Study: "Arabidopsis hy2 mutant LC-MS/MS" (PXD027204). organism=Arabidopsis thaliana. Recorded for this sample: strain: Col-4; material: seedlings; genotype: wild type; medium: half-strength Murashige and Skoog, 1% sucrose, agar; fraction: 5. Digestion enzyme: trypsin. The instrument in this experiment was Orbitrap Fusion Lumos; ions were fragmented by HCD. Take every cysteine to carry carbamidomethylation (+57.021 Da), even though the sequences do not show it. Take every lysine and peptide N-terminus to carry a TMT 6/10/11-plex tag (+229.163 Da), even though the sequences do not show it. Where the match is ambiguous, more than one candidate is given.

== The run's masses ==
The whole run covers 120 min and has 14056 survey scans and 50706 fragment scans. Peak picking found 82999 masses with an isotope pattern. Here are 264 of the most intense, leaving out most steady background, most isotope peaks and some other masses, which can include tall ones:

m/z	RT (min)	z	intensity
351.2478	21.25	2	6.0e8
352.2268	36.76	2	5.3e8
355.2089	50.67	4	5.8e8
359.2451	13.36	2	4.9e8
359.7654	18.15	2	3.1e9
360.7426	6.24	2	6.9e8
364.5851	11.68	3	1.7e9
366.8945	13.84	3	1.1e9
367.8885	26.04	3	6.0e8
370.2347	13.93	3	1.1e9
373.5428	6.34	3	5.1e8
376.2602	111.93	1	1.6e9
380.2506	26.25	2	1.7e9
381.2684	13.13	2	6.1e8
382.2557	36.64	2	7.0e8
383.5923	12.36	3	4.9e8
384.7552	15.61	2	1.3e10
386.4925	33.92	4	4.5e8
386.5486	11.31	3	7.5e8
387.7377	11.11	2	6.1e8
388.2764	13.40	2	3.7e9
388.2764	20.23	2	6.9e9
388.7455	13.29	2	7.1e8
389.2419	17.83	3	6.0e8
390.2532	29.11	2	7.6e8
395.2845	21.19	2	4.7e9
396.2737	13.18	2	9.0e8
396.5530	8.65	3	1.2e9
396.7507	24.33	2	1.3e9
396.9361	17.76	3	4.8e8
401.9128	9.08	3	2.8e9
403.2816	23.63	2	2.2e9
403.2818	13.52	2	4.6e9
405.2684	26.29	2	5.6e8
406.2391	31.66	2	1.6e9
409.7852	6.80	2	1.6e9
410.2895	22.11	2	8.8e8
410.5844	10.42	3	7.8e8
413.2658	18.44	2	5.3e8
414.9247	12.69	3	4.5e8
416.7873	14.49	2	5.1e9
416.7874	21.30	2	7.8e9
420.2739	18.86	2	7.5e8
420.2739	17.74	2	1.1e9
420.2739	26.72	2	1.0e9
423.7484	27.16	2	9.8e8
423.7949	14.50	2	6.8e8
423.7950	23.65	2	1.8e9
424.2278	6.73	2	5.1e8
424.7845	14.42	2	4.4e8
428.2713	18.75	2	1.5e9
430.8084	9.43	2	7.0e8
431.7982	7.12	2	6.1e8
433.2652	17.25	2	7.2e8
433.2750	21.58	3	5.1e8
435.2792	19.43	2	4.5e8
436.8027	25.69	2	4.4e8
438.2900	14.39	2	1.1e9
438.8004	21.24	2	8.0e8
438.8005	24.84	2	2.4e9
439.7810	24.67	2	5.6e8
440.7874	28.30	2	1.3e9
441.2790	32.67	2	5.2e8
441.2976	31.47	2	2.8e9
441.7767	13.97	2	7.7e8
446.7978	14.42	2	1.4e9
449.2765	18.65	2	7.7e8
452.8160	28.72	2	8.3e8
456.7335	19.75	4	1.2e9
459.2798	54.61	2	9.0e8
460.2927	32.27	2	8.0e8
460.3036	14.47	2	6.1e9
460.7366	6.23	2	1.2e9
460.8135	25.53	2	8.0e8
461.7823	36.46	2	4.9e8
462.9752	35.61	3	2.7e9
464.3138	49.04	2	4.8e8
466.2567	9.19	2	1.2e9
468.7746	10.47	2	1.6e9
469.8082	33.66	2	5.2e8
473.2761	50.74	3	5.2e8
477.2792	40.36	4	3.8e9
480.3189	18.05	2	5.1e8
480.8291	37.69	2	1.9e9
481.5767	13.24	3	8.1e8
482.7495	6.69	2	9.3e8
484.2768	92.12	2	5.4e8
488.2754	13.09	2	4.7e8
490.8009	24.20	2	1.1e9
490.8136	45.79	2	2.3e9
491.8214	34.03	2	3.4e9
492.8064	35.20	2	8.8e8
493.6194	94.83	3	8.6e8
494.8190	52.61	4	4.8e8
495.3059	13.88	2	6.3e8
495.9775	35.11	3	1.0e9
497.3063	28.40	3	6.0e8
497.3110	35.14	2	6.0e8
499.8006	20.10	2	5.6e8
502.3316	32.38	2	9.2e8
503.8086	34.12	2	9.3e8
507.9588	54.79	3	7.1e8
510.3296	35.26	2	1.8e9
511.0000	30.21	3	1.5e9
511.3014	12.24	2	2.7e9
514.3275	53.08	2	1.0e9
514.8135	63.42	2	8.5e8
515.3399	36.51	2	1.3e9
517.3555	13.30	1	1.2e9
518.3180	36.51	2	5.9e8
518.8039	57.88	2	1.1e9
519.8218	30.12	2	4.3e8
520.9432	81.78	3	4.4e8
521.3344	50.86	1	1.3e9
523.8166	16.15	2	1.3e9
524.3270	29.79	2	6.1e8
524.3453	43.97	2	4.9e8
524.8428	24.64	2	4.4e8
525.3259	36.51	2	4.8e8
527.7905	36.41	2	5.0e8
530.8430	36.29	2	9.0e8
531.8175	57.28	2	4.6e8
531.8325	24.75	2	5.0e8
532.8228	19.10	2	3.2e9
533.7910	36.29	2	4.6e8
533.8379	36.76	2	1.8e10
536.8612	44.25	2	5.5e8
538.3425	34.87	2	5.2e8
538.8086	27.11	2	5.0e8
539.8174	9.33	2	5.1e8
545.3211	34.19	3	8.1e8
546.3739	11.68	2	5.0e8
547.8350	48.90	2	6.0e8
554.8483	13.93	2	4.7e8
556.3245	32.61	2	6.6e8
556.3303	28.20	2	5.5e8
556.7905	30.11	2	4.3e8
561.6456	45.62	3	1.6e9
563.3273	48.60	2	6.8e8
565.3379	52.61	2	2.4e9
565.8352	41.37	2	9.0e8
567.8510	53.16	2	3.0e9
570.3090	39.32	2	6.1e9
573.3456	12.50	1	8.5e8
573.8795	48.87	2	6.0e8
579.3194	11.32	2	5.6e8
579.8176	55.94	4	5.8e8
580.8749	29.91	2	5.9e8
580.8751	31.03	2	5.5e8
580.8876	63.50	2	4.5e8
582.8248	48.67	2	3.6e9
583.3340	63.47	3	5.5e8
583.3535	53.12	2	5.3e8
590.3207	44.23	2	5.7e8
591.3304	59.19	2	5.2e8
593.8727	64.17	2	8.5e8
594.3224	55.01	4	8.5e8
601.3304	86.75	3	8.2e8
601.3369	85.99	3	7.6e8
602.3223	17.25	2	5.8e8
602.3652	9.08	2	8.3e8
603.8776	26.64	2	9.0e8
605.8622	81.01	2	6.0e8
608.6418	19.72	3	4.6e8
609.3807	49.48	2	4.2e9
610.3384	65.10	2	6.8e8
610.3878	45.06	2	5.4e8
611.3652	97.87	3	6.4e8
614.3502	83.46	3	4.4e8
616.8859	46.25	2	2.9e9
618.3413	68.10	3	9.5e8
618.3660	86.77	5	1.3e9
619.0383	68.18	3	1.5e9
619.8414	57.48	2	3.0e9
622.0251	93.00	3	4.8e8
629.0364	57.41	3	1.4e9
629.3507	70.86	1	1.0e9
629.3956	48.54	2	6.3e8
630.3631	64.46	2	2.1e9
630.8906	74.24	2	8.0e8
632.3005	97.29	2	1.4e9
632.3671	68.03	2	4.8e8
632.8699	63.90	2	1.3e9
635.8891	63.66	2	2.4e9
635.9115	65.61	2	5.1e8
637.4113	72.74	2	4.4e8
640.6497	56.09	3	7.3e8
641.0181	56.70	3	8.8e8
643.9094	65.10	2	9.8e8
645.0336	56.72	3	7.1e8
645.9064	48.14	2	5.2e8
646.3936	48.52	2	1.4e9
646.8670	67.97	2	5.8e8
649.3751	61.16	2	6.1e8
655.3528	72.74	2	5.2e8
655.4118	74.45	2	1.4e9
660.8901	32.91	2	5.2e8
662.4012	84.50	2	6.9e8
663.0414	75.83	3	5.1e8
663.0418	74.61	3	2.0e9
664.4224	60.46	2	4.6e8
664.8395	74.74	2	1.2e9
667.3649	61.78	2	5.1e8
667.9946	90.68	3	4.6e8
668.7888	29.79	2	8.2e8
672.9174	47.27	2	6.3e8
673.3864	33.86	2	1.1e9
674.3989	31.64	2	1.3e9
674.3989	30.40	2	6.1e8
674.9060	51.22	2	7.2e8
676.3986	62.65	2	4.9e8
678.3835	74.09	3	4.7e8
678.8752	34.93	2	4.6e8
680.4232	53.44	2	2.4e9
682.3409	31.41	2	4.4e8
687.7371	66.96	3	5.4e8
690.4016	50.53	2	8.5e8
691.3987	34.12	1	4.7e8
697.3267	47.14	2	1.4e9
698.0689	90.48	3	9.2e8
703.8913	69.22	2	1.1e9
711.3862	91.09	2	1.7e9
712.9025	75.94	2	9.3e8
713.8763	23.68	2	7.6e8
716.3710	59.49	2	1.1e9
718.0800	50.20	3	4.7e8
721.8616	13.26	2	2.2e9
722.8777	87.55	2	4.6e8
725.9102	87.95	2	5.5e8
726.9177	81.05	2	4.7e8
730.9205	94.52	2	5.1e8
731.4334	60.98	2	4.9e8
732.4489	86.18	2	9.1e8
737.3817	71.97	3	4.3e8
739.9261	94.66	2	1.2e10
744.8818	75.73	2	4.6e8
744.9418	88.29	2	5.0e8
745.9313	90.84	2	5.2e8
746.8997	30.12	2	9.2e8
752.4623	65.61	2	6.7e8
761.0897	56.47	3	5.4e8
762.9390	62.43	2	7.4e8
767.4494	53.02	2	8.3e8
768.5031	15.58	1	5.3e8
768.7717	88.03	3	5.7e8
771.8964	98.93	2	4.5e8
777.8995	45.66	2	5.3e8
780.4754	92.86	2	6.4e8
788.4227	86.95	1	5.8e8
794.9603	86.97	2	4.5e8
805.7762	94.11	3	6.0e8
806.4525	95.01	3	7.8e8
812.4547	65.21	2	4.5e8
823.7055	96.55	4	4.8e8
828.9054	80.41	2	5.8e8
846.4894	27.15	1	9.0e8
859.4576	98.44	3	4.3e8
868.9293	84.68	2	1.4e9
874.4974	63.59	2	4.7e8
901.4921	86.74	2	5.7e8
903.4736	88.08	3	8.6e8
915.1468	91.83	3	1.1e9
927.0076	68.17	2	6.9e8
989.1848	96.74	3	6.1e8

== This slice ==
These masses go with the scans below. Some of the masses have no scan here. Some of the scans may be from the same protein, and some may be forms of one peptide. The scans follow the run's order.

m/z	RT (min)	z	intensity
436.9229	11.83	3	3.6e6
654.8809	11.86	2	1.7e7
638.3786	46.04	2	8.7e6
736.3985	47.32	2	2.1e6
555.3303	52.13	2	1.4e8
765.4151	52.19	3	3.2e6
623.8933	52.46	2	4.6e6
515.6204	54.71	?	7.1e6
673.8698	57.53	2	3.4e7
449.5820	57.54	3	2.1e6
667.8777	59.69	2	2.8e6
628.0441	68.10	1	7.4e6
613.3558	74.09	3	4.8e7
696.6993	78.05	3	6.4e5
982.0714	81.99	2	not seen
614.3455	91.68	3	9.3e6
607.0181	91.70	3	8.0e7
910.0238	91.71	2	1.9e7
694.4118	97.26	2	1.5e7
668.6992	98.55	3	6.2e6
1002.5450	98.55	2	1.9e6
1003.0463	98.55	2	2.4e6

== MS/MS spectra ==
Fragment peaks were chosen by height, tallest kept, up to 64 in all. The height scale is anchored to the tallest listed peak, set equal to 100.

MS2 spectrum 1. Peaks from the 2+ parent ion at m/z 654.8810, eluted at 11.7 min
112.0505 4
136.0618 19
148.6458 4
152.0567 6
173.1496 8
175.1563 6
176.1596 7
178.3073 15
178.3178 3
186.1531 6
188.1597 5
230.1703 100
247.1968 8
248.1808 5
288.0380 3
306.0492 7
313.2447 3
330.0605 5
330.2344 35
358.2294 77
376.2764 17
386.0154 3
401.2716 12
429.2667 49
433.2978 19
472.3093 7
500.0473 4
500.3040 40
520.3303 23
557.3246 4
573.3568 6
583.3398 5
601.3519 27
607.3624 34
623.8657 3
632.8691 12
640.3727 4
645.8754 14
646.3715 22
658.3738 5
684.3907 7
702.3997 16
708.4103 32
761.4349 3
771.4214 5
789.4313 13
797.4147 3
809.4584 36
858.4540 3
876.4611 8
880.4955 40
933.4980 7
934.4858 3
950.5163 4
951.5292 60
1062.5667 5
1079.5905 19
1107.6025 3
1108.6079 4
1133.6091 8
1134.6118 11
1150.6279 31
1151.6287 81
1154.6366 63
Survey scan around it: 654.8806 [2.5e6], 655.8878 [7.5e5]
Peak annotations: 376.2764 (y1 +K); 433.2978 (y2 +G); 520.3303 (y3 +S); 607.3624 (y4 +S); 708.4103 (y5 +T); 809.4584 (y6 +T); 880.4955 (y7 +A); 951.5292 (y8 +A); 358.2294 (b1 +Q); 429.2667 (b2 +A); 500.3040 (b3 +A); 601.3519 (b4 +T); 702.3997 (b5 +T); 789.4313 (b6 +S); 876.4611 (b7 +S); 583.3398 (b4-H2O); 684.3907 (b5-H2O); 771.4214 (b6-H2O); 858.4540 (b7-H2O); 330.2344 (a1); 401.2716 (a2); 472.3093 (a3); 573.3568 (a4); 761.4349 (a6); 645.8754 (parent-H2O++); 646.3715 (parent-NH3++); 230.1703 (whole tag)
Top hit: QAATTSSGK
Confidence: high, 99%
Lower-ranked matches: none in contention
From: Zinc finger CCCH domain-containing protein 33 (ZFN1, Q8GXX7)

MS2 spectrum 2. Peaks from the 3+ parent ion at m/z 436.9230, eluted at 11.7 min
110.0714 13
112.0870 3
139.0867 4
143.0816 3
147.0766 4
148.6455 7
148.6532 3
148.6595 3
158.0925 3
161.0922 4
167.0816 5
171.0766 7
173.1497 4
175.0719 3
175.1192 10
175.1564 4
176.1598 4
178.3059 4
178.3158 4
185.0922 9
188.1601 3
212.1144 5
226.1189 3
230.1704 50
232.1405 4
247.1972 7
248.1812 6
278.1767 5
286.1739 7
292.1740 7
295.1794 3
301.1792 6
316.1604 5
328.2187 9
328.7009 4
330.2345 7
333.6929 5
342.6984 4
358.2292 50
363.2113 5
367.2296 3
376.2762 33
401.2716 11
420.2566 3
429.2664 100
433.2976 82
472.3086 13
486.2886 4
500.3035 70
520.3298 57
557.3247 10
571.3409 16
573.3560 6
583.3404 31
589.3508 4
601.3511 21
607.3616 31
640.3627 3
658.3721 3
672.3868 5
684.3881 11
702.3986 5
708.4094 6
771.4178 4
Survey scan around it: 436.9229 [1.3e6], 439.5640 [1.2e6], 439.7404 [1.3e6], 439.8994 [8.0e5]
The same neutral mass as scan 1, at another charge and at about the same time. Shared peaks include scan 1's b3, b4, b5, y1, y2, y3, y4 and y5.
Peak annotations: 376.2762 (y1 +K); 433.2976 (y2 +G); 520.3298 (y3 +S); 607.3616 (y4 +S); 708.4094 (y5 +T); 358.2292 (b1 +Q); 429.2664 (b2 +A); 500.3035 (b3 +A); 601.3511 (b4 +T); 702.3986 (b5 +T); 589.3508 (y4-H2O); 295.1794 (y4-H2O++); 583.3404 (b4-H2O); 684.3881 (b5-H2O); 771.4178 (b6-H2O); 330.2345 (a1); 401.2716 (a2); 472.3086 (a3); 573.3560 (a4); 143.0816 (int(AA)); 147.0766 (int(SS-CO)); 175.0719 (int(SS)); 230.1704 (whole tag)
Top hit: QAATTSSGK
Confidence: high, 99%
Lower-ranked matches: none in contention
From: Zinc finger CCCH domain-containing protein 33 (ZFN1, Q8GXX7)

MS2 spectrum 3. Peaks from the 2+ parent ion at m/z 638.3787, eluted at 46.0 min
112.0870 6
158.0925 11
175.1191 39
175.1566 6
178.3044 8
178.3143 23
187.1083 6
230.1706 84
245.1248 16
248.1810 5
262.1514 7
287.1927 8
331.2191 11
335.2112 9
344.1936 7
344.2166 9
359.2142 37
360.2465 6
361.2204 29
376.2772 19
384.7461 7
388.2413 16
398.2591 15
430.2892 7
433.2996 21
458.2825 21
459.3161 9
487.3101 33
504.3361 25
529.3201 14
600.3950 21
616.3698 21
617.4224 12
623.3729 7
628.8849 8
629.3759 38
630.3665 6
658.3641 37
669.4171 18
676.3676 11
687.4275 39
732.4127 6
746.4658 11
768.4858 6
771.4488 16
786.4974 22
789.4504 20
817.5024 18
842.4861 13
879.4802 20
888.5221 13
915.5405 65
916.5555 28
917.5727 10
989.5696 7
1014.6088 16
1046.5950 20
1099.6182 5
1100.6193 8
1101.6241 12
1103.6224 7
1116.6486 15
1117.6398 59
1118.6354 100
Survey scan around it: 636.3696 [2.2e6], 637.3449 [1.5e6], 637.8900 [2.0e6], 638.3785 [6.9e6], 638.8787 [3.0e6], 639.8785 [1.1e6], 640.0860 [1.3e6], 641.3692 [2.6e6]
Peak annotations: 175.1191 (y1 +R); 262.1514 (y2 +S); 361.2204 (y3 +V); 676.3676 (y6 +SVE); 789.4504 (y7 +I); 888.5221 (y8 +V); 989.5696 (y9 +T); 287.1927 (b1 +G); 388.2413 (b2 +T); 487.3101 (b3 +V); 600.3950 (b4 +I); 687.4275 (b5 +S); 786.4974 (b6 +V); 915.5405 (b7 +E); 1014.6088 (b8 +V); 158.0925 (y1-NH3); 245.1248 (y2-NH3); 344.1936 (y3-NH3); 669.4171 (b5-H2O); 768.4858 (b6-H2O); 360.2465 (a2); 459.3161 (a3); 629.3759 (parent-H2O++); 187.1083 (int(SV)); 112.0870 (imm(R-NH3)); 230.1706 (whole tag)
Top hit: GTVISVEVSR
Confidence: high, 99%
Lower-ranked matches: none in contention
From: Pyruvate dehydrogenase E1 component subunit alpha (AT9943_LOCUS7, A0A7G2DRX4)

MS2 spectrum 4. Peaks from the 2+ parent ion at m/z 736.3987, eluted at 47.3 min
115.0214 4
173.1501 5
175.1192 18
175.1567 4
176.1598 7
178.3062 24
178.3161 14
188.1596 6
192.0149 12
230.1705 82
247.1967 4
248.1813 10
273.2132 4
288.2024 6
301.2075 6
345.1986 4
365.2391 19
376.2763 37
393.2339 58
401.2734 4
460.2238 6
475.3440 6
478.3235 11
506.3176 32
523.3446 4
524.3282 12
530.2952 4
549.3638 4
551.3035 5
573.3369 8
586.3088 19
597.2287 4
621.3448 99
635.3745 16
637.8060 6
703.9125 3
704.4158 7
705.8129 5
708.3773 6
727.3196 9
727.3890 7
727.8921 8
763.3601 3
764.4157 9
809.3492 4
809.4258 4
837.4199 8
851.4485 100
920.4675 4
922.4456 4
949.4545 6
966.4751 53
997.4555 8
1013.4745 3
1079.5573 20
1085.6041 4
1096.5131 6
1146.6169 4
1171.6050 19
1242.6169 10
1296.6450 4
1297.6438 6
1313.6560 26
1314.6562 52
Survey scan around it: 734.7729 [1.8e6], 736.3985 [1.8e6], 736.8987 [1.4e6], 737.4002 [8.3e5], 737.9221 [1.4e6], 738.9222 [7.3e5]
Peak annotations: none
Top hit: no reliable match

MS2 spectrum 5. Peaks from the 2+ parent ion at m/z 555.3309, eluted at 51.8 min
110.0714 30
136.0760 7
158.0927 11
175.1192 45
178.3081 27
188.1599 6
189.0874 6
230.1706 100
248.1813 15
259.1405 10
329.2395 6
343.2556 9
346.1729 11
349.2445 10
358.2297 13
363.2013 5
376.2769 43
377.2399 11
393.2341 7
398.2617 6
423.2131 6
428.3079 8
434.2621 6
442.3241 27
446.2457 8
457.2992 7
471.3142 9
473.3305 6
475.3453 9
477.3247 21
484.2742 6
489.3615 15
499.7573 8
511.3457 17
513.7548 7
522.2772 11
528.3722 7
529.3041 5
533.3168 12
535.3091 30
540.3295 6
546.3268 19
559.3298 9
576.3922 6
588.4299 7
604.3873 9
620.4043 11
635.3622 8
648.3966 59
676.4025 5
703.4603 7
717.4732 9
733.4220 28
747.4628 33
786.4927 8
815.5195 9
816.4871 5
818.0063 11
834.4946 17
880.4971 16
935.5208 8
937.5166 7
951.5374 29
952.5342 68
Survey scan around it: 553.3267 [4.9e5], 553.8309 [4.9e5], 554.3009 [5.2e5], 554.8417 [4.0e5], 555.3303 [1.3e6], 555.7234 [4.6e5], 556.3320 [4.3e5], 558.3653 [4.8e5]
Peak annotations: 175.1192 (y1 +R); 363.2013 (y3 +ST); 676.4025 (y6 +TIV); 733.4220 (y7 +G); 377.2399 (b1 +F); 434.2621 (b2 +G); 535.3091 (b3 +T); 648.3966 (b4 +I); 747.4628 (b5 +V); 834.4946 (b6 +S); 158.0927 (y1-NH3); 259.1405 (y2-NH3); 346.1729 (y3-NH3); 816.4871 (b6-H2O); 349.2445 (a1); 546.3268 (parent-H2O++); 230.1706 (whole tag)
Top hit: FGTIVSTR
Confidence: high, 99%
Lower-ranked matches: none in contention
From: Pyruvate dehydrogenase E1 component subunit alpha (AT9943_LOCUS7, A0A7G2DRX4)

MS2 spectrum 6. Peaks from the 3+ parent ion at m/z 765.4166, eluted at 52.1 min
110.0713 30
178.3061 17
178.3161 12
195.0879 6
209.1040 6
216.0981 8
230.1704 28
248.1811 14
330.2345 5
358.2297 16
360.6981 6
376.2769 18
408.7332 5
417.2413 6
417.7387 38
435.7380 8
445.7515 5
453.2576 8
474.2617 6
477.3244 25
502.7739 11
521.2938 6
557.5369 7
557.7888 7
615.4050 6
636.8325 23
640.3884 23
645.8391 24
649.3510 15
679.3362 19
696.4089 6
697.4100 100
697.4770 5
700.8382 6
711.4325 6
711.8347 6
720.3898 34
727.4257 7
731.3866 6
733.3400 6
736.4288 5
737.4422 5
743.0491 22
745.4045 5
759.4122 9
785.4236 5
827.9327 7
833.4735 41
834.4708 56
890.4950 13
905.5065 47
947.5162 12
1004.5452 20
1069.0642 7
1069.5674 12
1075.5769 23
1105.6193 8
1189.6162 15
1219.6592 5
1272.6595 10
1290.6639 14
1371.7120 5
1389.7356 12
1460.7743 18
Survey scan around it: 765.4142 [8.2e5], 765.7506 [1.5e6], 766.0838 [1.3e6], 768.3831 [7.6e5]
Peak annotations: 376.2769 (y1 +K); 477.3244 (y2 +T); 640.3884 (y3 +Y); 697.4100 (y4 +G); 834.4708 (y5 +H); 417.7387 (y5++); 905.5065 (y6 +A); 453.2576 (y6++); 1105.6193 (y8 +TV); 1219.6592 (y9 +N); 731.3866 (y13++); 358.2297 (b1 +Q); 521.2938 (b2 +Y); 649.3510 (b3 +Q); 720.3898 (b4 +A); 833.4735 (b5 +L); 890.4950 (b6 +G); 947.5162 (b7 +G); 1004.5452 (b8 +G); 1075.5769 (b9 +A); 1189.6162 (b10 +N); 1290.6639 (b11 +T); 1389.7356 (b12 +V); 1460.7743 (b13 +A); 827.9327 (b15++ +HG); 408.7332 (y5-H2O++); 1272.6595 (b11-H2O); 330.2345 (a1); 759.4122 (parent-H2O+++); 195.0879 (int(HG)); 209.1040 (int(AH)); 216.0981 (int(NT)); 110.0713 (imm(H)); 230.1704 (whole tag)
Top hit: QYQALGGGANTVAHGYTK
Confidence: high, 99%
Lower-ranked matches: none in contention
From: Aquaporin PIP1-1 (PIP1-1, P61837)

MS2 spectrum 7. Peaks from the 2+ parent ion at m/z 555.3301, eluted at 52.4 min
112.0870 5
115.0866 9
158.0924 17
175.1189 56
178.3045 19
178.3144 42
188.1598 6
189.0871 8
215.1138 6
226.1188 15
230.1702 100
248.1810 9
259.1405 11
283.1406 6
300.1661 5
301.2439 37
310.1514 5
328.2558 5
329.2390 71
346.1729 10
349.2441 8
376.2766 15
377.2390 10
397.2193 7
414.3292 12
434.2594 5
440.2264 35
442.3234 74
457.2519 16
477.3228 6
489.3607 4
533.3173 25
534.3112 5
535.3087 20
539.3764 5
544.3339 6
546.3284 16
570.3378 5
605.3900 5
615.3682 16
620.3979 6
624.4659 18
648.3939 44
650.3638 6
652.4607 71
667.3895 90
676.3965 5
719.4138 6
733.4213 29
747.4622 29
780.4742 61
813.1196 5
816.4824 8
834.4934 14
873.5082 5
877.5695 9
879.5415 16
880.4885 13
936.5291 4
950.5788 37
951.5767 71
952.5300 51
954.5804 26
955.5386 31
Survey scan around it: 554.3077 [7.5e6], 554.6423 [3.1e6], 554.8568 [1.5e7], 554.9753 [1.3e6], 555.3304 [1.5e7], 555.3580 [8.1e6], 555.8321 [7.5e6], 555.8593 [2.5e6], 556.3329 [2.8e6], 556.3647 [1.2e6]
The same precursor as scan 5. The peaks in common include scan 5's b2, b3, b4, b5, b6, y1, y6 and y7.
Peak annotations: 175.1189 (y1 +R); 676.3965 (y6); 733.4213 (y7 +G); 377.2390 (b1 +F); 434.2594 (b2 +G); 535.3087 (b3 +T); 648.3939 (b4 +I); 747.4622 (b5 +V); 834.4934 (b6 +S); 158.0924 (y1-NH3); 259.1405 (y2-NH3); 346.1729 (y3-NH3); 816.4824 (b6-H2O); 349.2441 (a1); 620.3979 (a4); 546.3284 (parent-H2O++); 112.0870 (imm(R-NH3)); 230.1702 (whole tag)
Top hit: FGTIVSTR
Confidence: high, 99%
Lower-ranked matches: none in contention
From: Pyruvate dehydrogenase E1 component subunit alpha (AT9943_LOCUS7, A0A7G2DRX4)

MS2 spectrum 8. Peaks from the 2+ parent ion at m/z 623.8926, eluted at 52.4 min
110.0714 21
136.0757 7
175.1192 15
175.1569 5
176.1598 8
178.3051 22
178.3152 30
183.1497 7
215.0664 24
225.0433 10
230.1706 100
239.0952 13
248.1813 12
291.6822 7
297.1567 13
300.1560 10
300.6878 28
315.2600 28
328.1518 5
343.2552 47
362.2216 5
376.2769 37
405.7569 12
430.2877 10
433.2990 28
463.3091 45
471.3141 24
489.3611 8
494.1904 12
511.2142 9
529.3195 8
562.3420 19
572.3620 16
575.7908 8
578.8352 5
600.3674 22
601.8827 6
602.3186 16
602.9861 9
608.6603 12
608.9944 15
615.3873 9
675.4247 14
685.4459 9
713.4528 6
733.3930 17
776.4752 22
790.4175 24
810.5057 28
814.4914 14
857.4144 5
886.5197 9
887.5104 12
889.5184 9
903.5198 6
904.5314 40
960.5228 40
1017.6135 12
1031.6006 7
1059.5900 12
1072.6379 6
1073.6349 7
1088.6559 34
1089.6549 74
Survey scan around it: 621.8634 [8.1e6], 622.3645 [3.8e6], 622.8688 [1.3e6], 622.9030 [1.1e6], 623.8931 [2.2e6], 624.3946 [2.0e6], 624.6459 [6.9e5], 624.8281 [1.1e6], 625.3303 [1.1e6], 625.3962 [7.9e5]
Peak annotations: 376.2769 (y1 +K); 433.2990 (y2 +G); 562.3420 (y3 +E); 675.4247 (y4 +L); 776.4752 (y5 +T); 904.5314 (y6 +Q); 343.2552 (b1 +I); 471.3141 (b2 +Q); 572.3620 (b3 +T); 685.4459 (b4 +L); 814.4914 (b5 +E); 886.5197 (y6-H2O); 887.5104 (y6-NH3); 315.2600 (a1); 300.1560 (int(LEG)); 230.1706 (whole tag)
Top hit: IQTLEGK
Confidence: high, 99%
Lower-ranked matches: none in contention
From: Ubiquinone biosynthesis O-methyltransferase, mitochondrial (COQ3, O49354)

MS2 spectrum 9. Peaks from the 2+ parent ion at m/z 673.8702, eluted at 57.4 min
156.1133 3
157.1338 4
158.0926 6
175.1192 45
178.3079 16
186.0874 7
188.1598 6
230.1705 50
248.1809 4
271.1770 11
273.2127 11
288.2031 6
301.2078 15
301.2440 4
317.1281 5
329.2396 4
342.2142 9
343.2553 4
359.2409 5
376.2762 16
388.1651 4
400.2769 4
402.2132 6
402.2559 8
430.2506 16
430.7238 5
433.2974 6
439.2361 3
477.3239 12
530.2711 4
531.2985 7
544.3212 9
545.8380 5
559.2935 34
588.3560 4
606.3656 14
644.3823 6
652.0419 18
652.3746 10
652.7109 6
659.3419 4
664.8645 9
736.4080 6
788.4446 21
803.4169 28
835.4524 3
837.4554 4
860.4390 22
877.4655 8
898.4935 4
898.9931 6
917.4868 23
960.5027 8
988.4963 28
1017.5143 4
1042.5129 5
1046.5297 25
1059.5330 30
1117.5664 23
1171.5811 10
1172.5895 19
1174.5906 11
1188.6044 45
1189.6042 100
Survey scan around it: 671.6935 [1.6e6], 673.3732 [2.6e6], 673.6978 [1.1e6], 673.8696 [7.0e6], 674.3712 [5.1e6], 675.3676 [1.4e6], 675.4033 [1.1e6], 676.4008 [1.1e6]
Peak annotations: 175.1192 (y1 +R); 288.2031 (y2 +I); 359.2409 (y3 +A); 544.3212 (y5 +GQ); 788.4446 (y7 +IM); 917.4868 (y8 +E); 1046.5297 (y9 +E); 301.2078 (b1 +A); 430.2506 (b2 +E); 559.2935 (b3 +E); 803.4169 (b5 +IM); 860.4390 (b6 +G); 988.4963 (b7 +Q); 1059.5330 (b8 +A); 158.0926 (y1-NH3); 271.1770 (y2-NH3); 342.2142 (y3-NH3); 1042.5129 (b8-NH3); 273.2127 (a1); 402.2559 (a2); 531.2985 (a3); 960.5027 (a7); 664.8645 (parent-H2O++); 186.0874 (int(GQ)); 317.1281 (int(MGQ)); 388.1651 (int(MGQA)); 230.1705 (whole tag)
Top hit: AEEIMGQAIR
Confidence: high, 99%
Lower-ranked matches: none in contention
From: Probable voltage-gated potassium channel subunit beta (KAB1, O23016)

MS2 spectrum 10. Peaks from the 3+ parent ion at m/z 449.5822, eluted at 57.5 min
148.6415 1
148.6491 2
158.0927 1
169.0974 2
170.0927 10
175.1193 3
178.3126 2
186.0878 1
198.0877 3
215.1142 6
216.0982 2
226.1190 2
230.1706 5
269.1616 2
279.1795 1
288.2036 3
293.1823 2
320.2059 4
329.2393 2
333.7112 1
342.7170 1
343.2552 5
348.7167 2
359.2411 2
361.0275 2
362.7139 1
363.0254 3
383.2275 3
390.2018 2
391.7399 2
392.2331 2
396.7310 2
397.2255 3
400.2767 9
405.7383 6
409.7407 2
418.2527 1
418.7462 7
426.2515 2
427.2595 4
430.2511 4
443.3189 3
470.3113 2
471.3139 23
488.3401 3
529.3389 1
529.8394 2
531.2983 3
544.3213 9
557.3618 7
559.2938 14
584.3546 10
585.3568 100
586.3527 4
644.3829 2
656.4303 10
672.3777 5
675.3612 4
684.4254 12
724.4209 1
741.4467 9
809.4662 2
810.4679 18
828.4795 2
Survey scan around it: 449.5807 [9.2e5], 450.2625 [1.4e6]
The same neutral mass as scan 9, in a different charge state and at about the same time. The peaks in common include scan 9's b2, b3, y1, y2, y3 and y5.
Peak annotations: 175.1193 (y1 +R); 288.2036 (y2 +I); 359.2411 (y3 +A); 544.3213 (y5 +GQ); 675.3612 (y6 +M); 430.2511 (b2 +AE); 559.2938 (b3 +E); 672.3777 (b4 +I); 158.0927 (y1-NH3); 531.2983 (a3); 644.3829 (a4); 230.1706 (whole tag)
Top hit: AEEIMGQAIR
Confidence: fairly high, 90%
Lower-ranked matches: none in contention
From: Probable voltage-gated potassium channel subunit beta (KAB1, O23016)

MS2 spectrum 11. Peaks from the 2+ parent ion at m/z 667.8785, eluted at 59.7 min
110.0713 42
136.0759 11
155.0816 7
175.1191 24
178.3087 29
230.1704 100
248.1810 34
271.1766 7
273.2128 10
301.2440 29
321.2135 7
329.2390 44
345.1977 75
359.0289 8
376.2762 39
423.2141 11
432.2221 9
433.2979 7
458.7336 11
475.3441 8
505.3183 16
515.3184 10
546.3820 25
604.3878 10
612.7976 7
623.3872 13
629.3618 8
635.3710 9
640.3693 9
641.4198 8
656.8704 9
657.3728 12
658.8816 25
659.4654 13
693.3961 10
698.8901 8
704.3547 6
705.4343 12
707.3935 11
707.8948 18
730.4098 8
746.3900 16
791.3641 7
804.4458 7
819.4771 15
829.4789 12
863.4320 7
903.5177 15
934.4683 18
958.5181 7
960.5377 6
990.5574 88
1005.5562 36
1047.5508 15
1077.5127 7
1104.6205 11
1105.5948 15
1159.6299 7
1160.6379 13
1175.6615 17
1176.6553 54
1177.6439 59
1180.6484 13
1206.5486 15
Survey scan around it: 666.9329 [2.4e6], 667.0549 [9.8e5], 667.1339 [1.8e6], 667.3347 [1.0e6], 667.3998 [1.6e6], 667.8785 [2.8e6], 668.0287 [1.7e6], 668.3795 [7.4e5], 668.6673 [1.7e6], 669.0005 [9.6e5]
Peak annotations: 175.1191 (y1 +R); 903.5177 (y9); 990.5574 (y10 +S); 345.1977 (b1 +N(+0.98)); 863.4320 (b7); 934.4683 (b8 +A); 1047.5508 (b9 +L); 1160.6379 (b10 +L); 271.1766 (y2-NH3); 230.1704 (whole tag)
Top hit: N(+0.98)SSGSVTALLR
Confidence: high, 99%
Lower-ranked matches: none in contention
From: Protein IN CHLOROPLAST ATPASE BIOGENESIS, chloroplastic (PAB, Q94JY0)

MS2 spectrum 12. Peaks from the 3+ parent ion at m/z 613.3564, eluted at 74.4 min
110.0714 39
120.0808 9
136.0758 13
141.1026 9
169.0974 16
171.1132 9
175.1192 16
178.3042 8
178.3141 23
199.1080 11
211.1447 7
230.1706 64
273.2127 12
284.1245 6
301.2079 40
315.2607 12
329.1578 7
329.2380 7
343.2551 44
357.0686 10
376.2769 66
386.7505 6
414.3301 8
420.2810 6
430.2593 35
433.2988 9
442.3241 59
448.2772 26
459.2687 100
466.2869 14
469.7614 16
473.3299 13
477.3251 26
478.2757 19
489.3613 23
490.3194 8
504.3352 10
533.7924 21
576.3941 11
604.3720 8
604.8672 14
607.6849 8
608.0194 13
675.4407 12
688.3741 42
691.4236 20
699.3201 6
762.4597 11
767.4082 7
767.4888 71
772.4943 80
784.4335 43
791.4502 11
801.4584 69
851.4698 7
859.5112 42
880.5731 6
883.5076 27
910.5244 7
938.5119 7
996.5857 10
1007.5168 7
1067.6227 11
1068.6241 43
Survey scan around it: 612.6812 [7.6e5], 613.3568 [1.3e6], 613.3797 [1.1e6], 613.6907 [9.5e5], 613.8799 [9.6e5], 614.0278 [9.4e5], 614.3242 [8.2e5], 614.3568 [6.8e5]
Peak annotations: 376.2769 (y1 +K); 489.3613 (y2 +L); 675.4407 (y3 +W); 772.4943 (y4 +P); 386.7505 (y4++); 329.2380 (b1 +V); 688.3741 (b4 +TEE); 801.4584 (b5 +L); 938.5119 (b6 +H); 469.7614 (b6++); 533.7924 (b7++ +Q); 910.5244 (a6); 607.6849 (parent-NH3+++); 110.0714 (imm(H)); 230.1706 (whole tag); 608.0194 (parent-NH3+++ isotope)
Top hit: VTEELHQPWLK
Confidence: high, 99%
Lower-ranked matches: none in contention
From: Chromatin-remodeling ATPase INO80 (INO80, Q8RXS6)

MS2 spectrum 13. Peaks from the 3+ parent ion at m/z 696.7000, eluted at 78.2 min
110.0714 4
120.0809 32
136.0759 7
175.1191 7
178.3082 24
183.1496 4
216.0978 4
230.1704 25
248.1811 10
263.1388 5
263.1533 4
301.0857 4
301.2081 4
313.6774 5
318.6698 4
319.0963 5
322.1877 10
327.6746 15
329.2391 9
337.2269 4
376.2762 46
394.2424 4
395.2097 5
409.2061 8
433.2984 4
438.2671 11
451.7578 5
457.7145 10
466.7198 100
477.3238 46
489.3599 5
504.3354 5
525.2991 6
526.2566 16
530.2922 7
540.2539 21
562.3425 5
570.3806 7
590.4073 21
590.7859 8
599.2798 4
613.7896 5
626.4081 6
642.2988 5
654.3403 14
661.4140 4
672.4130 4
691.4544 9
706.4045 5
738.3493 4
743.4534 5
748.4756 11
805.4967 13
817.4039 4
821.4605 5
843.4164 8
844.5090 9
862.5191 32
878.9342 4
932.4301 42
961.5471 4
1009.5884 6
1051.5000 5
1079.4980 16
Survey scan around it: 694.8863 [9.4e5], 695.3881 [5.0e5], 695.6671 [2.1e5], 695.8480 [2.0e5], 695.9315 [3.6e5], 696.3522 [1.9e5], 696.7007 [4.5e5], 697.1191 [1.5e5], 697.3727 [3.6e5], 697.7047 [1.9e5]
Peak annotations: 376.2762 (y1 +K); 477.3238 (y2 +T); 590.4073 (y3 +L); 691.4544 (y4 +T); 748.4756 (y5 +G); 805.4967 (y6 +G); 862.5191 (y7 +G); 1009.5884 (y8 +F); 301.2081 (b1 +A); 438.2671 (b2 +H); 525.2991 (b3 +S); 263.1533 (b3++); 654.3403 (b4 +E); 327.6746 (b4++); 817.4039 (b5 +Y); 409.2061 (b5++); 932.4301 (b6 +D); 466.7198 (b6++); 1079.4980 (b7 +F); 540.2539 (b7++); 613.7896 (b8++ +F); 642.2988 (b9++ +G); 337.2269 (y4-H2O++); 844.5090 (y7-H2O); 318.6698 (b4-H2O++); 457.7145 (b6-H2O++); 1051.5000 (a7); 216.0978 (int(GGT)); 110.0714 (imm(H)); 120.0809 (imm(F)); 136.0759 (imm(Y)); 230.1704 (whole tag)
Top hit: AHSEYDFFGGGTLTK
Confidence: high, 99%
Lower-ranked matches: none in contention
From: DNA polymerase epsilon subunit B (DPB2, Q500V9)

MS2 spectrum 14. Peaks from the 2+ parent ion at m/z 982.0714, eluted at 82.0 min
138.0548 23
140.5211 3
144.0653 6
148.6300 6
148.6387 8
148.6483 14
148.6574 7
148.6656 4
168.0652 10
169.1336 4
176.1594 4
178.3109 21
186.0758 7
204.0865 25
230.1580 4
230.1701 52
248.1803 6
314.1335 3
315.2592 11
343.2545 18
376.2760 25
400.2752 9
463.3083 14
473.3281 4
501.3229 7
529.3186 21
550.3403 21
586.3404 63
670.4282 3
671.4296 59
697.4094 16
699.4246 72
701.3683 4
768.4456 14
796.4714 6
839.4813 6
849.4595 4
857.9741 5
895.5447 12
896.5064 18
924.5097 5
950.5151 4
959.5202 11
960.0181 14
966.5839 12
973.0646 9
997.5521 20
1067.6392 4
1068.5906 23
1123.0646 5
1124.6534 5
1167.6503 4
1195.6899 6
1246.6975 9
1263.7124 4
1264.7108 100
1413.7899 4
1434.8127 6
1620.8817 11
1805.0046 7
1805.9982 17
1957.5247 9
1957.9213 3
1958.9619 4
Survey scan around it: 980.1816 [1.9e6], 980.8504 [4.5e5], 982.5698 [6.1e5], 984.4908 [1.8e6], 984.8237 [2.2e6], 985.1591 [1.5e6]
Peak annotations: 376.2760 (y1 +K); 463.3083 (y2 +S); 550.3403 (y3 +S); 697.4094 (y4 +F); 768.4456 (y5 +A); 839.4813 (y6 +A); 896.5064 (y7 +G); 997.5521 (y8 +T); 1068.5906 (y9 +A); 1167.6503 (y10 +V); 1264.7108 (y11 +P); 1434.8127 (y13 +GI); 1620.8817 (y15 +GE); 343.2545 (b1 +I); 400.2752 (b2 +G); 529.3186 (b3 +E); 586.3404 (b4 +G); 699.4246 (b5 +I); 796.4714 (b6 +P); 895.5447 (b7 +V); 966.5839 (b8 +A); 1067.6392 (b9 +T); 1124.6534 (b10 +G); 1195.6899 (b11 +A); 1413.7899 (b13 +AF); 1246.6975 (y11-H2O); 315.2592 (a1); 501.3229 (a3); 671.4296 (a5); 973.0646 (parent-H2O++); 230.1701 (whole tag)
Top hit: IGEGIPVATGAAFSSK
Confidence: high, 99%
Lower-ranked matches: none in contention
From: Pyruvate dehydrogenase E1 component subunit alpha (AT9943_LOCUS7, A0A7G2DRX4)

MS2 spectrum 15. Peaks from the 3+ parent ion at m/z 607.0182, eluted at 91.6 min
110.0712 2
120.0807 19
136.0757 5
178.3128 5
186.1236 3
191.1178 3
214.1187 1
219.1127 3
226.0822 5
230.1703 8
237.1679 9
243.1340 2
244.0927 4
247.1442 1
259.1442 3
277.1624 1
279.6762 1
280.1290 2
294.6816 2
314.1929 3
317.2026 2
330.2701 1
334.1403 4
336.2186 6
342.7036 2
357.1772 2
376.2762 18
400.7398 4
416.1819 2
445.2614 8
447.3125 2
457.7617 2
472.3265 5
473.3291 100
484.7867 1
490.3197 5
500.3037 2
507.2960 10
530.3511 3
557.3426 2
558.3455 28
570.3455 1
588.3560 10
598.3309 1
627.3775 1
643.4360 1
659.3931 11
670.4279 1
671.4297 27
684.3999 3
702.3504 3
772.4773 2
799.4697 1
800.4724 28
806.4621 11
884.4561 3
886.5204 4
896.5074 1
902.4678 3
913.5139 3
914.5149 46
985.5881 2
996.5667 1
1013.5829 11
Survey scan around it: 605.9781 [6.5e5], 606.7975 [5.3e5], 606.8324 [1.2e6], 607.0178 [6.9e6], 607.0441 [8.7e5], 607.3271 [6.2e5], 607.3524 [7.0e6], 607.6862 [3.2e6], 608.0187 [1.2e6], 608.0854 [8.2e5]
Peak annotations: 376.2762 (y1 +K); 473.3291 (y2 +P); 237.1679 (y2++); 588.3560 (y3 +D); 294.6816 (y3++); 659.3931 (y4 +A); 806.4621 (y5 +F); 317.2026 (b1 +S); 445.2614 (b2 +Q); 558.3455 (b3 +L); 671.4297 (b4 +L); 800.4724 (b5 +E); 914.5149 (b6 +N); 1013.5829 (b7 +V); 570.3455 (y3-H2O); 896.5074 (b6-H2O); 996.5667 (b7-NH3); 530.3511 (a3); 643.4360 (a4); 772.4773 (a5); 886.5204 (a6); 985.5881 (a7); 186.1236 (int(NV-CO)); 191.1178 (int(FA-CO)); 214.1187 (int(NV)); 219.1127 (int(FA)); 226.0822 (int(EN-H2O)); 243.1340 (int(LE)); 244.0927 (int(EN)); 247.1442 (int(VF)); 334.1403 (int(FAD)); 357.1772 (int(LEN)); 120.0807 (imm(F)); 230.1703 (whole tag)
Top hit: SQLLENVFADPK
Confidence: high, 99%
Lower-ranked matches: none in contention
From: Pyruvate dehydrogenase E1 component subunit alpha (AT9943_LOCUS7, A0A7G2DRX4)

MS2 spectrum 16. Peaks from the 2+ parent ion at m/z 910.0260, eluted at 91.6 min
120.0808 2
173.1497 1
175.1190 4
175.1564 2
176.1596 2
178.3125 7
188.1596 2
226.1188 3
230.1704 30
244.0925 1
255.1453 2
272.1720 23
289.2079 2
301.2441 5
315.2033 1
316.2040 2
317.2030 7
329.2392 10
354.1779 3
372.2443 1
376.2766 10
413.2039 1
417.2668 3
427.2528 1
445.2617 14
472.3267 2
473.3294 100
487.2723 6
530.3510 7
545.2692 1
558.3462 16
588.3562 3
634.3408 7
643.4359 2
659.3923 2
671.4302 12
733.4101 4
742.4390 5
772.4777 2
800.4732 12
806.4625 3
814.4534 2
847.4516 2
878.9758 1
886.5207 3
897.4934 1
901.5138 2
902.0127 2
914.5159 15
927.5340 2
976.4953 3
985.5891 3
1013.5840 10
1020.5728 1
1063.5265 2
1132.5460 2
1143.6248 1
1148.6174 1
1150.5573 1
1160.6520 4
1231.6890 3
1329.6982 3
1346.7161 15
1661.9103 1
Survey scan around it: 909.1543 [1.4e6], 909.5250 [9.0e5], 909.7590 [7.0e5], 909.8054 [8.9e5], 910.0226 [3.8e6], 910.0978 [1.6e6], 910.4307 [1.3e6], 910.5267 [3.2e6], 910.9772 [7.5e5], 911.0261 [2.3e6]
The same neutral mass as scan 15, at another charge and at about the same time. The peaks in common include scan 15's b5, b6, b7, y1, y2, y3, y4 and y5.
Peak annotations: 376.2766 (y1 +K); 473.3294 (y2 +P); 588.3562 (y3 +D); 659.3923 (y4 +A); 806.4625 (y5 +F); 1148.6174 (y8 +ENV); 317.2030 (b1 +S); 445.2617 (b2 +Q); 558.3462 (b3 +L); 671.4302 (b4 +L); 800.4732 (b5 +E); 914.5159 (b6 +N); 1013.5840 (b7 +V); 1160.6520 (b8 +F); 1231.6890 (b9 +A); 1346.7161 (b10 +D); 427.2528 (b2-H2O); 897.4934 (b6-NH3); 1143.6248 (b8-NH3); 1329.6982 (b10-NH3); 289.2079 (a1); 417.2668 (a2); 530.3510 (a3); 643.4359 (a4); 772.4777 (a5); 886.5207 (a6); 985.5891 (a7); 901.5138 (parent-NH3++); 244.0925 (int(EN)); 120.0808 (imm(F)); 230.1704 (whole tag); 902.0127 (parent-NH3++ isotope)
Top hit: SQLLENVFADPK
Confidence: high, 99%
Lower-ranked matches: none in contention
From: Pyruvate dehydrogenase E1 component subunit alpha (AT9943_LOCUS7, A0A7G2DRX4)

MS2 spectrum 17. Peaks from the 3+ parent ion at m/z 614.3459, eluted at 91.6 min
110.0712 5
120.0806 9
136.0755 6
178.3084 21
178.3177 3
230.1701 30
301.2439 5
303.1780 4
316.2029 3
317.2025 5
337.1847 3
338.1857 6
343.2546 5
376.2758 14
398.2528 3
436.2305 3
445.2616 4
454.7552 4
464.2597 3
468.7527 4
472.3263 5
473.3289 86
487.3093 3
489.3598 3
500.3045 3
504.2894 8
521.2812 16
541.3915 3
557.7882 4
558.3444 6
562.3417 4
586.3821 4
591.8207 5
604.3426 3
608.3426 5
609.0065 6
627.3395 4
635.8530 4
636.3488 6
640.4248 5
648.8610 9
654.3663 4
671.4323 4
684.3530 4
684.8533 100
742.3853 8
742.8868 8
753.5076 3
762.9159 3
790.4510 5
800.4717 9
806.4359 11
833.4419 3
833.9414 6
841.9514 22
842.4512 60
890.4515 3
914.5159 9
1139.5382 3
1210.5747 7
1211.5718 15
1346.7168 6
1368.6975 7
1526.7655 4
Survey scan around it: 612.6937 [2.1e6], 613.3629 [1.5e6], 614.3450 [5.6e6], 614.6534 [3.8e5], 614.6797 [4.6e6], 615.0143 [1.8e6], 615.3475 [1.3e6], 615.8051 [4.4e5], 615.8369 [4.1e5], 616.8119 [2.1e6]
Compared with scan 16, the neutral mass is about 21.98 Da heavier. Shared peaks include scan 16's b1, b2, b3, b4, b5, b6, y1 and y2. Shifted by that mass: that scan's b10 to 1368.6975.
Peak annotations: 376.2758 (y1 +K); 473.3289 (y2 +P); 464.2597 (y6++); 521.2812 (y7++ +N); 762.9159 (y11++); 317.2025 (b1 +S); 445.2616 (b2 +Q); 558.3444 (b3 +L); 671.4323 (b4 +L); 800.4717 (b5 +E); 914.5159 (b6 +N); 1368.6975 (b10); 608.3426 (parent-H2O+++); 120.0806 (imm(F)); 230.1701 (whole tag)
Top hit: SQLLENVFADPK plus a sodium ion in place of a proton (+21.982 Da), site not determined
Confidence: fairly high, 90%
Lower-ranked matches: none in contention
From: Pyruvate dehydrogenase E1 component subunit alpha (AT9943_LOCUS7, A0A7G2DRX4)

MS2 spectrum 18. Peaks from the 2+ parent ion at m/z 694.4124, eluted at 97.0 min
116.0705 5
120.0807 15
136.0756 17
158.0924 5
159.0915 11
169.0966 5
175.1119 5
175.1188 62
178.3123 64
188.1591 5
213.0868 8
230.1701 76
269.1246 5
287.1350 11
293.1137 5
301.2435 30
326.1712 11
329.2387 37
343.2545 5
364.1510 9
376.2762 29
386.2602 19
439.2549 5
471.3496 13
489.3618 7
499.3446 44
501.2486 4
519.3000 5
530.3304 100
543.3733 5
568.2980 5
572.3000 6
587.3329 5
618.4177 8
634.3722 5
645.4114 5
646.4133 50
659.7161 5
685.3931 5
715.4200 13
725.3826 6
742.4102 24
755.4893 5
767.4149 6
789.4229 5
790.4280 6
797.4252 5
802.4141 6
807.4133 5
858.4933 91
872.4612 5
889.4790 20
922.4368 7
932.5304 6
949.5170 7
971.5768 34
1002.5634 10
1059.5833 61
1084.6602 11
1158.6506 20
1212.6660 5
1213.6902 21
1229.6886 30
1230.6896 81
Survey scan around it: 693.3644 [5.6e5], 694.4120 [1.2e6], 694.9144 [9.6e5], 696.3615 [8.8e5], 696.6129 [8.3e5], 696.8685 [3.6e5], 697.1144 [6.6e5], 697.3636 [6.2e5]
Peak annotations: 175.1188 (y1 +R); 530.3304 (y4 +LLE); 742.4102 (y6 +PD); 889.4790 (y7 +F); 1002.5634 (y8 +L); 1059.5833 (y9 +G); 329.2387 (b1 +V); 386.2602 (b2 +G); 499.3446 (b3 +L); 646.4133 (b4 +F); 858.4933 (b6 +PD); 971.5768 (b7 +L); 1084.6602 (b8 +L); 158.0924 (y1-NH3); 287.1350 (y2-NH3); 725.3826 (y6-NH3); 301.2435 (a1); 471.3496 (a3); 618.4177 (a4); 213.0868 (int(PD)); 326.1712 (int(PDL)); 439.2549 (int(PDLL)); 568.2980 (int(PDLLE)); 120.0807 (imm(F)); 230.1701 (whole tag)
Top hit: VGLFPDLLER
Confidence: high, 99%
Lower-ranked matches: none in contention
From: Protein IN CHLOROPLAST ATPASE BIOGENESIS, chloroplastic (PAB, Q94JY0)

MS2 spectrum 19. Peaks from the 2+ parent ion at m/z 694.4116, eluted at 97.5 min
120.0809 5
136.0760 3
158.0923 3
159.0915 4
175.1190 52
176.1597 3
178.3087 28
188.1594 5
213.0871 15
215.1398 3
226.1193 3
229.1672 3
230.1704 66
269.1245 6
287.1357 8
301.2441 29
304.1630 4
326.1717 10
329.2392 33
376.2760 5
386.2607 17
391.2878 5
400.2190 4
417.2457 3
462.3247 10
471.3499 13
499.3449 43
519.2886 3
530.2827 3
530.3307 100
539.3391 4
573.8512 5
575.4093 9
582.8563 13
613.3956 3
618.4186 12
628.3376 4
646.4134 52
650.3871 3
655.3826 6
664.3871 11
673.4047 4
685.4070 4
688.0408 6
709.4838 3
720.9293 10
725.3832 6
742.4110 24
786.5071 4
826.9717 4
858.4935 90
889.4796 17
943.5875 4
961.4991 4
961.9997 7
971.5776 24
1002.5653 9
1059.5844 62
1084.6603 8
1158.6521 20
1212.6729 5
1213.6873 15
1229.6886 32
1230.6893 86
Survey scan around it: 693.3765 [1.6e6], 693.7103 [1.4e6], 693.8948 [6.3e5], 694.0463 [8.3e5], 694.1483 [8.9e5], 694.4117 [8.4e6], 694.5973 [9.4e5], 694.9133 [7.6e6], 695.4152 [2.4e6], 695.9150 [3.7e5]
Same precursor as scan 18. Recurring here: that scan's b7, b8, y1, y4, y6, y7, y8 and y9.
Peak annotations: 175.1190 (y1 +R); 304.1630 (y2 +E); 417.2457 (y3 +L); 530.3307 (y4 +L); 742.4110 (y6 +PD); 889.4796 (y7 +F); 1002.5653 (y8 +L); 1059.5844 (y9 +G); 329.2392 (b1 +V); 386.2607 (b2 +G); 499.3449 (b3 +L); 646.4134 (b4 +F); 858.4935 (b6 +PD); 971.5776 (b7 +L); 1084.6603 (b8 +L); 158.0923 (y1-NH3); 287.1357 (y2-NH3); 400.2190 (y3-NH3); 725.3832 (y6-NH3); 301.2441 (a1); 471.3499 (a3); 618.4186 (a4); 943.5875 (a7); 685.4070 (parent-H2O++); 213.0871 (int(PD)); 326.1717 (int(PDL)); 120.0809 (imm(F)); 230.1704 (whole tag)
Top hit: VGLFPDLLER
Confidence: high, 99%
Lower-ranked matches: none in contention
From: Protein IN CHLOROPLAST ATPASE BIOGENESIS, chloroplastic (PAB, Q94JY0)

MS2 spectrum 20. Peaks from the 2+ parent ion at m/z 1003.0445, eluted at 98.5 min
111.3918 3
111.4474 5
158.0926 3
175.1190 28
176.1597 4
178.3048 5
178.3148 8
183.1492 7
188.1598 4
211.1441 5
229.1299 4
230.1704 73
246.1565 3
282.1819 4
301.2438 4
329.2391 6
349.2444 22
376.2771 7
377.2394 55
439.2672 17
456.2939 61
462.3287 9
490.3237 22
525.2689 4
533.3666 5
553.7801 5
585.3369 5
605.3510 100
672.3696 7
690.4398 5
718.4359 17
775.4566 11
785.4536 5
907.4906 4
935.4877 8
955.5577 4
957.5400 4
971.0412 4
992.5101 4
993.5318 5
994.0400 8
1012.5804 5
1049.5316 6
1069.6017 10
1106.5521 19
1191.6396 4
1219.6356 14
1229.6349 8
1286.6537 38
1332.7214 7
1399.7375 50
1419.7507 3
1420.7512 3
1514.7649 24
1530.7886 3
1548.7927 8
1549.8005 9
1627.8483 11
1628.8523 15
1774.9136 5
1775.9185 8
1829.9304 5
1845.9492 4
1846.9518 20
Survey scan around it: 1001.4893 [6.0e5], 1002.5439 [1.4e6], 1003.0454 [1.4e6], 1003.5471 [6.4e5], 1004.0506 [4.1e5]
Peak annotations: 175.1190 (y1 +R); 246.1565 (y2 +A); 456.2939 (y4 +PL); 585.3369 (y5 +E); 672.3696 (y6 +S); 785.4536 (y7 +L); 955.5577 (y9 +GL); 1012.5804 (y10 +G); 1069.6017 (y11 +G); 1229.6349 (y12 +C); 1286.6537 (y13 +G); 1399.7375 (y14 +I); 1514.7649 (y15 +D); 1627.8483 (y16 +I); 377.2394 (b1 +F); 490.3237 (b2 +I); 605.3510 (b3 +D); 718.4359 (b4 +I); 775.4566 (b5 +G); 935.4877 (b6 +C); 992.5101 (b7 +G); 1049.5316 (b8 +G); 1106.5521 (b9 +G); 1219.6356 (b10 +L); 1332.7214 (b11 +L); 1419.7507 (b12 +S); 1548.7927 (b13 +E); 158.0926 (y1-NH3); 229.1299 (y2-NH3); 439.2672 (y4-NH3); 1530.7886 (b13-H2O); 349.2444 (a1); 462.3287 (a2); 690.4398 (a4); 907.4906 (a6); 1191.6396 (a10); 993.5318 (parent-H2O++); 994.0400 (parent-NH3++); 183.1492 (int(PL-CO)); 211.1441 (int(PL)); 282.1819 (int(PLA)); 230.1704 (whole tag); 1420.7512 (b12 isotope); 1549.8005 (b13 isotope); 1628.8523 (y16 isotope)
Top hit: FIDIGCGGGLLSEPLAR via the M+1 peak
Confidence: high, 99%
Lower-ranked matches: none in contention
From: Ubiquinone biosynthesis O-methyltransferase, mitochondrial (COQ3, O49354)

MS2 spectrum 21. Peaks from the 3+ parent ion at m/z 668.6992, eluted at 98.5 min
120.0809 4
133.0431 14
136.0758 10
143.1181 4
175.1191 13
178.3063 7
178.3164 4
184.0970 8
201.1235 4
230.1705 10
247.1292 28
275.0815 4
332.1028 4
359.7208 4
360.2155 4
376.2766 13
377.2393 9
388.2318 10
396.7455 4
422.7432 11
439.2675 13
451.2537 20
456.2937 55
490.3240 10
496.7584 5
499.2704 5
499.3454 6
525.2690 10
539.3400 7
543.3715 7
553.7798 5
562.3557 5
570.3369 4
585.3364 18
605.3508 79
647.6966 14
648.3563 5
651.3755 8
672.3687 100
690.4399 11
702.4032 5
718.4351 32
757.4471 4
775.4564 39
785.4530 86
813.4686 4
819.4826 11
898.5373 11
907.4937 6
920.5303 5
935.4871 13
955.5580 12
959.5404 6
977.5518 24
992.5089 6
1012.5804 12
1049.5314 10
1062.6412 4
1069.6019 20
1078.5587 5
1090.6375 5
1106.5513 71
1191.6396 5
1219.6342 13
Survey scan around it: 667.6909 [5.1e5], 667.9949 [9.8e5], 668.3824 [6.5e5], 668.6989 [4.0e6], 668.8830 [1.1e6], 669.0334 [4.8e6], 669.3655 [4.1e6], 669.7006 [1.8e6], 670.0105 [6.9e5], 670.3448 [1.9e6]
Peak annotations: 175.1191 (y1 +R); 456.2937 (y4 +PLA); 585.3364 (y5 +E); 672.3687 (y6 +S); 785.4530 (y7 +L); 898.5373 (y8 +L); 955.5580 (y9 +G); 1012.5804 (y10 +G); 1069.6019 (y11 +G); 377.2393 (b1 +F); 490.3240 (b2 +I); 605.3508 (b3 +D); 718.4351 (b4 +I); 775.4564 (b5 +G); 935.4871 (b6 +C); 992.5089 (b7 +G); 1049.5314 (b8 +G); 1106.5513 (b9 +G); 1219.6342 (b10 +L); 439.2675 (y4-NH3); 757.4471 (b5-H2O); 690.4399 (a4); 907.4937 (a6); 1078.5587 (a9); 1191.6396 (a10); 201.1235 (int(LS)); 275.0815 (int(GCG)); 332.1028 (int(GCGG)); 120.0809 (imm(F)); 133.0431 (imm(C(cam))); 230.1705 (whole tag)
Top hit: FIDIGCGGGLLSEPLAR
Confidence: high, 99%
Lower-ranked matches: none in contention
From: Ubiquinone biosynthesis O-methyltransferase, mitochondrial (COQ3, O49354)

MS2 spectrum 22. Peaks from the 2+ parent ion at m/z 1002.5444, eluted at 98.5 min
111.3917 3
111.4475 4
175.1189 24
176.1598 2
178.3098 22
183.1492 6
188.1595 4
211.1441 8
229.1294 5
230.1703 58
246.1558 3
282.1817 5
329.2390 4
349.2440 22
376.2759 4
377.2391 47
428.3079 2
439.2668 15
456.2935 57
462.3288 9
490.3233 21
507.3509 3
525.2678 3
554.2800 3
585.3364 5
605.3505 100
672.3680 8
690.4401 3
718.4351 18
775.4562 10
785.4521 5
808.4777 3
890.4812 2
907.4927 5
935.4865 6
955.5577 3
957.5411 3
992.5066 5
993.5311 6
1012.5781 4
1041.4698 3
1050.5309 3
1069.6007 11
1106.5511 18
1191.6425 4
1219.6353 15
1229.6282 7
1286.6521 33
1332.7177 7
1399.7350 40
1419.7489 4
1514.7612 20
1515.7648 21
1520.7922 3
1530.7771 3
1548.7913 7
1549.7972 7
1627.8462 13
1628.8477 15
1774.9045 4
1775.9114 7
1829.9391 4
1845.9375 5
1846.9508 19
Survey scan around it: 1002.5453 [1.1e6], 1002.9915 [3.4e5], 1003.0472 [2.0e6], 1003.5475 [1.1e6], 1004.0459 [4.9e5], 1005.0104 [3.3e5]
Same neutral mass as scan 21, at another charge and at about the same time. The peaks in common include scan 21's y1, y4, y5, y6, y7, y9, y10 and y11.
Peak annotations: 175.1189 (y1 +R); 246.1558 (y2 +A); 456.2935 (y4 +PL); 585.3364 (y5 +E); 672.3680 (y6 +S); 785.4521 (y7 +L); 955.5577 (y9 +GL); 1012.5781 (y10 +G); 1069.6007 (y11 +G); 1229.6282 (y12 +C); 1286.6521 (y13 +G); 1399.7350 (y14 +I); 1514.7612 (y15 +D); 1627.8462 (y16 +I); 377.2391 (b1 +F); 490.3233 (b2 +I); 605.3505 (b3 +D); 718.4351 (b4 +I); 775.4562 (b5 +G); 935.4865 (b6 +C); 992.5066 (b7 +G); 1106.5511 (b9 +GG); 1219.6353 (b10 +L); 1332.7177 (b11 +L); 1419.7489 (b12 +S); 1548.7913 (b13 +E); 229.1294 (y2-NH3); 439.2668 (y4-NH3); 1530.7771 (b13-H2O); 349.2440 (a1); 462.3288 (a2); 690.4401 (a4); 907.4927 (a6); 1191.6425 (a10); 1520.7922 (a13); 993.5311 (parent-H2O++); 183.1492 (int(PL-CO)); 211.1441 (int(PL)); 282.1817 (int(PLA)); 230.1703 (whole tag); 1515.7648 (y15 isotope); 1549.7972 (b13 isotope); 1628.8477 (y16 isotope)
Top hit: FIDIGCGGGLLSEPLAR
Confidence: high, 99%
Lower-ranked matches: none in contention
From: Ubiquinone biosynthesis O-methyltransferase, mitochondrial (COQ3, O49354)

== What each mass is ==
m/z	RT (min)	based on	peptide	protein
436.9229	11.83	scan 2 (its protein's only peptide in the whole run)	QAATTSSGK	ZFN1 (rests on one peptide)
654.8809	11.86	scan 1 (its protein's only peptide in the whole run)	QAATTSSGK	ZFN1 (rests on one peptide)
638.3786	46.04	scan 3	GTVISVEVSR	Pyruvate dehydrogenase E1 component subunit alpha (A0A7G2DRX4)
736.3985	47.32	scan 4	unknown	-
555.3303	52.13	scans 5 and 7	FGTIVSTR	Pyruvate dehydrogenase E1 component subunit alpha (A0A7G2DRX4)
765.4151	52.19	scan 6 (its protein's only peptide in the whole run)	QYQALGGGANTVAHGYTK	PIP1-1 (rests on one peptide)
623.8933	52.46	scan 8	IQTLEGK	COQ3
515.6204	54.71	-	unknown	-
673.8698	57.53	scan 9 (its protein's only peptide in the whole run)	AEEIMGQAIR	KAB1 (rests on one peptide)
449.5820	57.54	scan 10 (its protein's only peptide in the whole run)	AEEIMGQAIR	KAB1 (rests on one peptide)
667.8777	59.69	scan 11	N(+0.98)SSGSVTALLR	PAB
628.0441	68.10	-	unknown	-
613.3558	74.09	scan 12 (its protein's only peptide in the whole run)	VTEELHQPWLK	INO80 (rests on one peptide)
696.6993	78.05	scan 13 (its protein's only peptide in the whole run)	AHSEYDFFGGGTLTK	DPB2 (rests on one peptide)
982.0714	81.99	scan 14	IGEGIPVATGAAFSSK	Pyruvate dehydrogenase E1 component subunit alpha (A0A7G2DRX4)
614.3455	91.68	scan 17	SQLLENVFADPK with a sodium ion in place of a proton (+21.982 Da) (unlocalised)	Pyruvate dehydrogenase E1 component subunit alpha (A0A7G2DRX4)
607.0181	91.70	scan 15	SQLLENVFADPK	Pyruvate dehydrogenase E1 component subunit alpha (A0A7G2DRX4)
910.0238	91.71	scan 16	SQLLENVFADPK	Pyruvate dehydrogenase E1 component subunit alpha (A0A7G2DRX4)
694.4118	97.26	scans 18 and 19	VGLFPDLLER	PAB
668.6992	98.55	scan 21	FIDIGCGGGLLSEPLAR	COQ3
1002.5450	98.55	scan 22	FIDIGCGGGLLSEPLAR	COQ3
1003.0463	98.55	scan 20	FIDIGCGGGLLSEPLAR via the M+1 peak	COQ3

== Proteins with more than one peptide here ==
- Scans 3, 5, 7, 14, 15, 16 and 17: 4 peptides of Pyruvate dehydrogenase E1 component subunit alpha (AT9943_LOCUS7, A0A7G2DRX4). These scans cover residues 302-317, 503-514, 674-683 and 777-784 of its 835 residues.
- Scans 8, 20, 21 and 22: 2 peptides of Ubiquinone biosynthesis O-methyltransferase, mitochondrial (COQ3, O49354). These scans cover residues 56-62 and 135-151 of its 322 residues.
- Scans 11, 18 and 19: 2 peptides of Protein IN CHLOROPLAST ATPASE BIOGENESIS, chloroplastic (PAB, Q94JY0). These scans cover residues 79-89 and 168-177 of its 330 residues.